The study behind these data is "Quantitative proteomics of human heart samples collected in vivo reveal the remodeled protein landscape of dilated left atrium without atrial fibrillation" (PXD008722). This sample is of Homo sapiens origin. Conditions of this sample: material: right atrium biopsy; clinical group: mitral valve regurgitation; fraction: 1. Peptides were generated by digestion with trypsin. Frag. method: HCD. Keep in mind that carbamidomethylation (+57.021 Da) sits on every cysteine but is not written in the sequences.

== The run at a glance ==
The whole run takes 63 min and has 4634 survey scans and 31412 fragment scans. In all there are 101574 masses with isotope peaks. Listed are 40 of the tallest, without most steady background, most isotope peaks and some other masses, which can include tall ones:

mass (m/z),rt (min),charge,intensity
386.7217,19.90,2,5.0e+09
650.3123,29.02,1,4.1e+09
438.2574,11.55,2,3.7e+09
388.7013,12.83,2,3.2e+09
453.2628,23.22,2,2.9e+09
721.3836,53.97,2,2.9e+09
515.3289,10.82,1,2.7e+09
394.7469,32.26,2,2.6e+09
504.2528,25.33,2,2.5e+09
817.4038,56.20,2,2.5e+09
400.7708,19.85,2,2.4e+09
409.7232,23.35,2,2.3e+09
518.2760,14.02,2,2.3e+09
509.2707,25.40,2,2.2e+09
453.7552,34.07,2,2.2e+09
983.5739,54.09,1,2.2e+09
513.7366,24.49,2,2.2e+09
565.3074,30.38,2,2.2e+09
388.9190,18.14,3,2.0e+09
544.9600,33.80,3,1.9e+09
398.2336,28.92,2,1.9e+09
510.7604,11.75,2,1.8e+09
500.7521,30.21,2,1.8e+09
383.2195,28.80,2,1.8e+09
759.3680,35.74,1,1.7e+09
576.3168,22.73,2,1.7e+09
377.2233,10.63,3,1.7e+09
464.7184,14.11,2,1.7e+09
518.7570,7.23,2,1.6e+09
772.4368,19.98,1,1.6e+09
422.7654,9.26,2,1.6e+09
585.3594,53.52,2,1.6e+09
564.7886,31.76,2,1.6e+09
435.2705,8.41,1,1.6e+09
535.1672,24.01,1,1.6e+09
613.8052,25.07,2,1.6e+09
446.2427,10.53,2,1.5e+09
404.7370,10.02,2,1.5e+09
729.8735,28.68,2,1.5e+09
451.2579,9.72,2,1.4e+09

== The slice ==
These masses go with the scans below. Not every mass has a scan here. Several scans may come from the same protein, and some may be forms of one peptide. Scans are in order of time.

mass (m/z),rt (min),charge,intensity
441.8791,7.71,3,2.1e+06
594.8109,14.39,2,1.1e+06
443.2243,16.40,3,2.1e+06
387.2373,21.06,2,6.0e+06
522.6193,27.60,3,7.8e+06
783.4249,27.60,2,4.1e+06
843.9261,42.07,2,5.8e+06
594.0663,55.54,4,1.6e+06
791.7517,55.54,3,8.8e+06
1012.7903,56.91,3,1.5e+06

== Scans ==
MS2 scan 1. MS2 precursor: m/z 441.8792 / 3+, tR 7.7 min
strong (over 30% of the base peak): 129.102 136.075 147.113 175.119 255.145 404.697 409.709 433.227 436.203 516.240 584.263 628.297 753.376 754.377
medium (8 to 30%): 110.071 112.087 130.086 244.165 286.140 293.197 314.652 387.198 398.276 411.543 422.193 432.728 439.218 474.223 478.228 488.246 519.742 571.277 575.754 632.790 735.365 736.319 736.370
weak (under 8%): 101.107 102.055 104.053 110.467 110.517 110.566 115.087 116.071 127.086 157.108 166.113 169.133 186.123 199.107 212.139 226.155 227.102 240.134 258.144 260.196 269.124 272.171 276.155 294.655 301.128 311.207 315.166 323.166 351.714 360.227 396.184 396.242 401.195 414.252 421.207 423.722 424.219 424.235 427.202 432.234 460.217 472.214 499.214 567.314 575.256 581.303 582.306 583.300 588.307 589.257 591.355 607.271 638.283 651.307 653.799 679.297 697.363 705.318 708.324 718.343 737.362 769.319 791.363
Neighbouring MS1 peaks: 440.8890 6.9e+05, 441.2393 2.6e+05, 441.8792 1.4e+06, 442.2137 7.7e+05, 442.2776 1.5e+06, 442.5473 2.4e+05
Explained peaks: Imm-E at 102.06 | Imm-R-NH3 at 112.09 | Imm-Y at 136.08 | y1-H2O at 157.11 | y2^2+ at 166.11 | y1 at 175.12 | b2-NH3 at 269.12 | y4-NH3^2+ at 286.14 | y4^2+ at 294.66 | y5-NH3^2+ at 314.65 | y5^2+ at 323.17 | b3 at 387.20 | y6-NH3^2+ at 396.18 | y6^2+ at 404.70 | precursor-NH3^3+ at 436.20 | y7-H2O^2+ at 460.22 | y3-NH3 at 474.22 | a4 at 488.25 | b4-NH3 at 499.21 | b4 at 516.24 | y8^2+ at 519.74 | y4-NH3 at 571.28 | b9^2+ at 575.26 | y9-NH3^2+ at 575.75 | y9^2+ at 584.26 | y4 at 588.31 | y5-NH3 at 628.30 | a5 at 651.31 | b5 at 679.30 | b6 at 736.32 | y6-NH3 at 791.36
Peptide call: RETEYGPCRR (99%)
From: Insulin-like growth factor-binding protein 3 (IGFBP3, P17936)

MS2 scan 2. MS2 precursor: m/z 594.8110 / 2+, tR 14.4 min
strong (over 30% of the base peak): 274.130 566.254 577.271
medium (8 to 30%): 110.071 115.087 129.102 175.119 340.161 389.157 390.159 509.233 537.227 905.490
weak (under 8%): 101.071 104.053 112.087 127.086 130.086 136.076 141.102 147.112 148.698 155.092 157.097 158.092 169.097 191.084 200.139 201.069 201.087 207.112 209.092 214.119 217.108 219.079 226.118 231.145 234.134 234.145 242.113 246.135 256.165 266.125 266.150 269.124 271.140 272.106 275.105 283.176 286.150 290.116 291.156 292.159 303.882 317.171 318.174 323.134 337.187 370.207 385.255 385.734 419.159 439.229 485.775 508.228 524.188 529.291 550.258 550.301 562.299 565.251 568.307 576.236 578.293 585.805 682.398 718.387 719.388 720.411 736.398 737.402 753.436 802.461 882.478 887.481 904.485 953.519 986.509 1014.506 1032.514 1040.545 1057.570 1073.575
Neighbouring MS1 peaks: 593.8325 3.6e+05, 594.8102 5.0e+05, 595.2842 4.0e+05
Explained peaks: Imm-M at 104.05 | Imm-R-NH3 at 112.09 | y1-NH3 at 158.09 | y1 at 175.12 | a2 at 191.08 | b2-H2O at 201.07 | b2 at 219.08 | b3-H2O at 272.11 | b3 at 290.12 | y3 at 385.26 | y7^2+ at 385.73 | b4 at 419.16 | y9^2+ at 485.78 | y10^2+ at 529.29 | precursor-H2O^2+ at 585.81 | y6-NH3 at 682.40 | y7-NH3 at 753.44 | y8-NH3 at 882.48 | y9-NH3 at 953.52 | a10 at 986.51 | b10 at 1014.51 | y10-NH3 at 1040.55 | y10 at 1057.57
Peptide call: MSAEASARPLR (99%)
From: Dynactin subunit 1 (DCTN1, Q14203)

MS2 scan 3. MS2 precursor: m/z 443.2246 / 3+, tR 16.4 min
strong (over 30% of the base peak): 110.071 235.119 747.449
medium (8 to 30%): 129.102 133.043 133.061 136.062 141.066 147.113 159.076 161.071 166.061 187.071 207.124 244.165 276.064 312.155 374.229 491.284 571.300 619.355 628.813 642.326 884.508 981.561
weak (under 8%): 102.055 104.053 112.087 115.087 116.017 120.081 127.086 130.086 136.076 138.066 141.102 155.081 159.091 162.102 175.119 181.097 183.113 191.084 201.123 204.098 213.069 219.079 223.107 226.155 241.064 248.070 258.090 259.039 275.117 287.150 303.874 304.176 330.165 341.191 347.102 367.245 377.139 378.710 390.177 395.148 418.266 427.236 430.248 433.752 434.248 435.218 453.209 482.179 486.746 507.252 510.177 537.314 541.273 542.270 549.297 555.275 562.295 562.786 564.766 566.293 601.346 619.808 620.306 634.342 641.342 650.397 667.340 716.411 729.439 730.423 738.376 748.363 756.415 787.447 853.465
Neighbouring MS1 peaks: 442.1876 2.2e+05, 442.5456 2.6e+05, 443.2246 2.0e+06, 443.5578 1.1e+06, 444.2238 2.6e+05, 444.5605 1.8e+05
Explained peaks: Imm-H at 110.07 | Imm-R-NH3 at 112.09 | Imm-F at 120.08 | y1-H2O at 129.10 | y1-NH3 at 130.09 | Imm-C(cam) at 133.04 | y1 at 147.11 | a2 at 159.08 | b2 at 187.07 | PH-CO internal at 207.12 | PH internal at 235.12 | DC-CO internal at 248.07 | CP internal at 258.09 | DC internal at 276.06 | RF internal at 304.18 | b3 at 347.10 | PIR internal at 367.25 | y6^2+ at 374.23 | CPH internal at 395.15 | y7-H2O^2+ at 433.75 | y7-NH3^2+ at 434.25 | y8^2+ at 491.28 | DCPH internal at 510.18 | y4 at 537.31 | y9-H2O^2+ at 562.30 | y9-NH3^2+ at 562.79 | y9^2+ at 571.30 | PIRFS internal at 601.35 | y10-H2O^2+ at 619.81 | y10-NH3^2+ at 620.31 | y10^2+ at 628.81 | y5 at 650.40 | y6-H2O at 729.44 | y6-NH3 at 730.42 | y6 at 747.45 | y7 at 884.51 | y8 at 981.56
Peptide call: ADCPHPIRFSK (99%)
From: Trafficking protein particle complex subunit 11 (TRAPPC11, Q7Z392)

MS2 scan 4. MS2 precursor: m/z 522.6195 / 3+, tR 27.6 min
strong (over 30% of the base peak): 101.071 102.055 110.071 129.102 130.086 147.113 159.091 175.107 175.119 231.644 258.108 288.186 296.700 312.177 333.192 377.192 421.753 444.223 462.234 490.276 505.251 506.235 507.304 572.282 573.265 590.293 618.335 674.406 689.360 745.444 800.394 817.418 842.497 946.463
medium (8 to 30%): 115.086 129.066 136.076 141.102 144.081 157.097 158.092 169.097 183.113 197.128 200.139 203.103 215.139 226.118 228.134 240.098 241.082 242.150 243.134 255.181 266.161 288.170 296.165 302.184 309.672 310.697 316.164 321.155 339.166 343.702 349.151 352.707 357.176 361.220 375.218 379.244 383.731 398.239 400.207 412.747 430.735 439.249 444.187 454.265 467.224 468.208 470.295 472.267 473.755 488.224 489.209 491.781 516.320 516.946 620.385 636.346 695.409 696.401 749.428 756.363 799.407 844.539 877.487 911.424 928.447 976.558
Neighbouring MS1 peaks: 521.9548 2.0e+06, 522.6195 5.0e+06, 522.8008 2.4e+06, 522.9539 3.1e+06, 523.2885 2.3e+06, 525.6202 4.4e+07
Explained peaks: Imm-Q at 101.07 | Imm-E at 102.06 | Imm-H at 110.07 | y1-H2O at 129.10 | y1-NH3 at 130.09 | y1 at 147.11 | Imm-W at 159.09 | QV-CO internal at 200.14 | LE-CO internal at 215.14 | QV internal at 228.13 | EQ-H2O internal at 240.10 | IQ internal at 242.15 | LE internal at 243.13 | EQ internal at 258.11 | b2 at 266.16 | b5-NH3^2+ at 302.18 | b5^2+ at 310.70 | y2-NH3 at 316.16 | y2 at 333.19 | EQV-H2O internal at 339.17 | EQV internal at 357.18 | b6^2+ at 375.22 | b3 at 379.24 | y6-H2O^2+ at 400.21 | b7-NH3^2+ at 430.74 | b7^2+ at 439.25 | QEW internal at 444.19 | y3-H2O at 444.22 | y3 at 462.23 | b4-NH3 at 490.28 | b4 at 507.30 | precursor-NH3^3+ at 516.95 | y4-H2O at 572.28 | y4-NH3 at 573.27 | y4 at 590.29 | b5 at 620.39 | y5 at 689.36 | b6 at 749.43 | y6-H2O at 799.41 | y6-NH3 at 800.39 | y6 at 817.42 | b7 at 877.49 | y7-H2O at 928.45 | y7 at 946.46 | b8 at 976.56
Peptide call: HKIQLEQVQEWK (99%)
From: Dynactin subunit 1 (DCTN1, Q14203)

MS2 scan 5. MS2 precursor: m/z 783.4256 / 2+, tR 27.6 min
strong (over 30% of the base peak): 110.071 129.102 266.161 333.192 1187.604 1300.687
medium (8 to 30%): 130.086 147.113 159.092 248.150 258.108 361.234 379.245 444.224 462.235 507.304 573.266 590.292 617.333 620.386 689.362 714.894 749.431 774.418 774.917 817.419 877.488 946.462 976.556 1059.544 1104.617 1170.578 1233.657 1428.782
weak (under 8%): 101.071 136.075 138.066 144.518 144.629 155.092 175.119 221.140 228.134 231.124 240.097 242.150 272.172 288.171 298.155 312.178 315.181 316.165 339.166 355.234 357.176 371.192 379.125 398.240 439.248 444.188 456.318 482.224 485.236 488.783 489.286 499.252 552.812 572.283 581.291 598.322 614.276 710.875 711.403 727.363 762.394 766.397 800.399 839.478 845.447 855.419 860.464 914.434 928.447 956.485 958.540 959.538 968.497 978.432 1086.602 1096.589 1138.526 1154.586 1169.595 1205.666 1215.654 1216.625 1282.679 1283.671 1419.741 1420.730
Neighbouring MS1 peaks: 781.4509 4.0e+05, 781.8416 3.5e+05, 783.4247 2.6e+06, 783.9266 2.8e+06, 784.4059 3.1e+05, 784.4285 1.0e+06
The same neutral mass as scan 4, at another charge and at about the same time. Shared peaks include that scan's b8, y1, y2, y3, y4, y5, y6 and y7.
Explained peaks: Imm-Q at 101.07 | Imm-H at 110.07 | y1-H2O at 129.10 | y1-NH3 at 130.09 | y1 at 147.11 | Imm-W at 159.09 | QV internal at 228.13 | EQ-H2O internal at 240.10 | IQ internal at 242.15 | b2-H2O at 248.15 | EQ internal at 258.11 | b2 at 266.16 | y2-H2O at 315.18 | y2-NH3 at 316.17 | y2 at 333.19 | EQV-H2O internal at 339.17 | IQL internal at 355.23 | EQV internal at 357.18 | b3-H2O at 361.23 | QLE internal at 371.19 | b3 at 379.25 | b7^2+ at 439.25 | QEW internal at 444.19 | y3-H2O at 444.22 | y3 at 462.24 | EQVQ internal at 485.24 | b8^2+ at 488.78 | b8^2+ isotope at 489.29 | QLEQ internal at 499.25 | b4 at 507.30 | b9^2+ at 552.81 | y4-H2O at 572.28 | y4-NH3 at 573.27 | y4 at 590.29 | b10^2+ at 617.33 | b5 at 620.39 | y5 at 689.36 | y11^2+ at 714.89 | b6 at 749.43 | precursor-H2O^2+ at 774.42 | precursor-NH3^2+ at 774.92 | y6-NH3 at 800.40 | y6 at 817.42 | b7-NH3 at 860.46 | b7 at 877.49 | y7-H2O at 928.45 | y7 at 946.46 | b8-H2O at 958.54 | b8-NH3 at 959.54 | b8 at 976.56 | y8 at 1059.54 | b9-H2O at 1086.60 | b9 at 1104.62 | y9-H2O at 1169.60 | y9-NH3 at 1170.58 | y9 at 1187.60 | a10 at 1205.67 | b10-H2O at 1215.65 | b10-NH3 at 1216.63 | b10 at 1233.66 | y10-H2O at 1282.68 | y10-NH3 at 1283.67 | y10 at 1300.69 | b11 at 1419.74 | y11 at 1428.78
Peptide call: HKIQLEQVQEWK (99%)
From: Dynactin subunit 1 (DCTN1, Q14203)

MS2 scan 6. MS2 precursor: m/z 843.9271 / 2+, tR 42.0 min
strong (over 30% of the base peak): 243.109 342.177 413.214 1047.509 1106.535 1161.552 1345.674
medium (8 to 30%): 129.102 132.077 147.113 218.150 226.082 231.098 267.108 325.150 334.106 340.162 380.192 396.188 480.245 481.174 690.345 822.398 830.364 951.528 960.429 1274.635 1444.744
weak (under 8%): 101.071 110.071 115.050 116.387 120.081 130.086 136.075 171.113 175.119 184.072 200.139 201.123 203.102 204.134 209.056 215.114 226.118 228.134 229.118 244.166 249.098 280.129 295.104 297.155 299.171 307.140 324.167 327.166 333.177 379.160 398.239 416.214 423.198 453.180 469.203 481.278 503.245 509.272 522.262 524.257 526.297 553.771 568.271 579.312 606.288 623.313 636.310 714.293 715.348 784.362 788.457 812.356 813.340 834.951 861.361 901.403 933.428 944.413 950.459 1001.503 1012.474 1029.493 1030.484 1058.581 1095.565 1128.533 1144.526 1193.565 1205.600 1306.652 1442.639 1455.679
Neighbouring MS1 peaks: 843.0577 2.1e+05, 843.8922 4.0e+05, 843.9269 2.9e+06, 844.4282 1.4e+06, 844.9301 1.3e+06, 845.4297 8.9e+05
Explained peaks: Imm-Q at 101.07 | Imm-F at 120.08 | y1-H2O at 129.10 | y1-NH3 at 130.09 | y1 at 147.11 | VA internal at 171.11 | y2-H2O at 200.14 | y2-NH3 at 201.12 | a2 at 215.11 | y2 at 218.15 | b2-NH3 at 226.08 | PQ internal at 226.12 | QV internal at 228.13 | T(fo)V internal at 229.12 | b2 at 243.11 | QVA internal at 299.17 | b3-H2O at 324.17 | b3-NH3 at 325.15 | y3 at 333.18 | NPQ internal at 340.16 | b3 at 342.18 | b4-NH3 at 396.19 | VALN internal at 398.24 | b4 at 413.21 | PQNT(fo) internal at 469.20 | y4 at 480.25 | b5-NH3 at 509.27 | y9^2+ at 524.26 | b5 at 526.30 | PQNT(fo)V internal at 568.27 | y5 at 579.31 | b6-NH3 at 623.31 | y6-H2O at 690.35 | y7 at 822.40 | y8-NH3 at 933.43 | y8 at 950.46 | y9-H2O at 1029.49 | y9-NH3 at 1030.48 | y9 at 1047.51 | y10-NH3 at 1144.53 | y10 at 1161.55 | y11 at 1274.64 | y12 at 1345.67 | y13 at 1444.74
Peptide call: NQVALNPQNT(fo)VFDAK (90%)
From: Heat shock 70 kDa protein 1A (HSPA1A, P0DMV8)

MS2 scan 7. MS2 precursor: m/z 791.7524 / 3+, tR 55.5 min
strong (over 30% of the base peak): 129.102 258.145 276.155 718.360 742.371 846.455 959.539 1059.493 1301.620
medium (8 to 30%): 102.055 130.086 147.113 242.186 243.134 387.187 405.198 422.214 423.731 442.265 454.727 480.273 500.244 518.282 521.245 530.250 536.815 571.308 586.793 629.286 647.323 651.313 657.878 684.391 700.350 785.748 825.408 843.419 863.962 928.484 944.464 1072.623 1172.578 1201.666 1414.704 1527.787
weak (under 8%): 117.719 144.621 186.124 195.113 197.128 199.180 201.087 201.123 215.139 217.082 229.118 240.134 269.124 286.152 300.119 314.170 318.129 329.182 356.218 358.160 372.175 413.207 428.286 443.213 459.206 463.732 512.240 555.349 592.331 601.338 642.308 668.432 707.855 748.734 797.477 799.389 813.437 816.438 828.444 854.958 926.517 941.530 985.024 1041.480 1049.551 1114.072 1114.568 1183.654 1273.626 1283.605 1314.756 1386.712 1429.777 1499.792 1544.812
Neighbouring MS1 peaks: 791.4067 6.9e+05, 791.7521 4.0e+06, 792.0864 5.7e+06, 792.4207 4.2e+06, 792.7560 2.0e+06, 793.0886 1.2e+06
Explained peaks: a1 at 102.06 | y1-H2O at 129.10 | y1-NH3 at 130.09 | y1 at 147.11 | LT-H2O internal at 197.13 | AE internal at 201.09 | DL-CO internal at 201.12 | LT internal at 215.14 | TD internal at 217.08 | DL internal at 229.12 | LK internal at 242.19 | EL internal at 243.13 | y2-H2O at 258.15 | b2-NH3 at 269.12 | y2 at 276.16 | b2 at 286.15 | TTD-H2O internal at 300.12 | AEI internal at 314.17 | TTD internal at 318.13 | KAE internal at 329.18 | LEI internal at 356.22 | DEL internal at 358.16 | EIE internal at 372.18 | y3-H2O at 387.19 | y3 at 405.20 | b7-H2O^2+ at 413.21 | b7^2+ at 422.21 | y7^2+ at 423.73 | LKAE internal at 442.27 | AEIE internal at 443.21 | DELT internal at 459.21 | b8-H2O^2+ at 463.73 | y8^2+ at 480.27 | b4 at 500.24 | y4 at 518.28 | b9-H2O^2+ at 521.25 | b9^2+ at 530.25 | y9^2+ at 536.82 | b10^2+ at 586.79 | y10-H2O^2+ at 592.33 | y10^2+ at 601.34 | b5 at 629.29 | b11-H2O^2+ at 642.31 | y5 at 647.32 | b11^2+ at 651.31 | y11^2+ at 657.88 | y6-H2O at 700.35 | b12^2+ at 707.86 | y6 at 718.36 | b6 at 742.37 | y19^3+ at 748.73 | precursor-H2O^3+ at 785.75 | y14^2+ at 816.44 | b7-H2O at 825.41 | b14^2+ at 828.44 | b7 at 843.42 | y7 at 846.46 | b15-H2O^2+ at 854.96 | b15^2+ at 863.96 | b16^2+ at 928.48 | y8-H2O at 941.53 | b8 at 944.46 | y8 at 959.54 | b17^2+ at 985.02 | b9-H2O at 1041.48 | b18^2+ at 1049.55 | b9 at 1059.49 | y9 at 1072.62 | b19^2+ at 1114.07 | b19^2+ isotope at 1114.57 | b10 at 1172.58 | y10-H2O at 1183.65 | y10 at 1201.67 | a11 at 1273.63 | b11-H2O at 1283.61 | b11 at 1301.62 | y11 at 1314.76 | a12 at 1386.71 | b12 at 1414.70 | y12 at 1429.78 | a13 at 1499.79 | b13 at 1527.79
Peptide call: ERVDELTTDLEILKAEIEEK (99%)
From: Dynactin subunit 1 (DCTN1, Q14203)

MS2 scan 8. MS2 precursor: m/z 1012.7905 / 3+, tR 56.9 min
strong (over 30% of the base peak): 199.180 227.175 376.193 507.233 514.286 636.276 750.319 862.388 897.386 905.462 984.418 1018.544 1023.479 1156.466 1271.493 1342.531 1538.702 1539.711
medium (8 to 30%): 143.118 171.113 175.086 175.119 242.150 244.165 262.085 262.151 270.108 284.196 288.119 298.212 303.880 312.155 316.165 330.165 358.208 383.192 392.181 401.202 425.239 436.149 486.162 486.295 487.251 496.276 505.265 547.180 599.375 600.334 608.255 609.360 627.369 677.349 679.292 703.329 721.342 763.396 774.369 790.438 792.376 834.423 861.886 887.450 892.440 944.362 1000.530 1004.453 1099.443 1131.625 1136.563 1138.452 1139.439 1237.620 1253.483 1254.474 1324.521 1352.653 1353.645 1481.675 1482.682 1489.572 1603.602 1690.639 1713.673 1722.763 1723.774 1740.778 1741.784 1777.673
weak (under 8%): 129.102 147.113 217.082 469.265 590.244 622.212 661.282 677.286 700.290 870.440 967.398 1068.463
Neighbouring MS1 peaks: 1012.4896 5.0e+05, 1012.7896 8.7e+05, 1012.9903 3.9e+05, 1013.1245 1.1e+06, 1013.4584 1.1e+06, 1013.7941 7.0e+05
Explained peaks: y1 at 175.12 | a2 at 199.18 | SE internal at 217.08 | b2 at 227.18 | LQ internal at 242.15 | NM(ox) internal at 262.09 | y2 at 262.15 | ASE-H2O internal at 270.11 | ASE internal at 288.12 | b3 at 298.21 | SEI-H2O internal at 312.16 | SEI internal at 330.17 | y3 at 376.19 | IYD internal at 392.18 | LASE internal at 401.20 | SSNM(ox) internal at 436.15 | a5 at 486.30 | b5-H2O at 496.28 | IYDI internal at 505.27 | y4 at 507.23 | b5 at 514.29 | a6 at 599.38 | b6-H2O at 609.36 | b6 at 627.37 | y5 at 636.28 | y6 at 750.32 | b7 at 790.44 | b8-H2O at 887.45 | y7 at 897.39 | b8 at 905.46 | y17-H2O^2+ at 944.36 | y8-NH3 at 967.40 | y8 at 984.42 | b9-H2O at 1000.53 | b9 at 1018.54 | y9 at 1099.44 | b10 at 1131.63 | y10-H2O at 1138.45 | y10-NH3 at 1139.44 | y10 at 1156.47 | y11-H2O at 1253.48 | y11-NH3 at 1254.47 | y11 at 1271.49 | y12-H2O at 1324.52 | y12 at 1342.53 | y13 at 1489.57 | y14 at 1603.60 | y15 at 1690.64 | y16-CH4SO at 1713.67 | y16 at 1777.67
Peptide call: LLASEIYDILQSSNM(ox)ADGDSFNEMNSR (99%)
From: Armadillo repeat-containing protein 1 (ARMC1, Q9NVT9)

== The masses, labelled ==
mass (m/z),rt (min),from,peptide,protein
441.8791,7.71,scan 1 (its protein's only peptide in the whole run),RETEYGPCRR,IGFBP3 (rests on one peptide)
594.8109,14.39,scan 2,MSAEASARPLR,DCTN1
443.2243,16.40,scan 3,ADCPHPIRFSK,TRAPPC11
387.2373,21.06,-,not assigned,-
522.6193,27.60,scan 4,HKIQLEQVQEWK,DCTN1
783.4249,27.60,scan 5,HKIQLEQVQEWK,DCTN1
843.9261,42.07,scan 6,NQVALNPQNT(fo)VFDAK,HSPA1A
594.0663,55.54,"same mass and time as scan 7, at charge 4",ERVDELTTDLEILKAEIEEK,DCTN1
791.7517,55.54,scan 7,ERVDELTTDLEILKAEIEEK,DCTN1
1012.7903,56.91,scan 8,LLASEIYDILQSSNM(ox)ADGDSFNEMNSR,ARMC1

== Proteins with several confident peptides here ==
- Scans 2, 4, 5 and 7: 3 peptides of Dynactin subunit 1 (DCTN1, Q14203). These scans cover residues 18-28, 251-262 and 330-349 of its 1278 residues.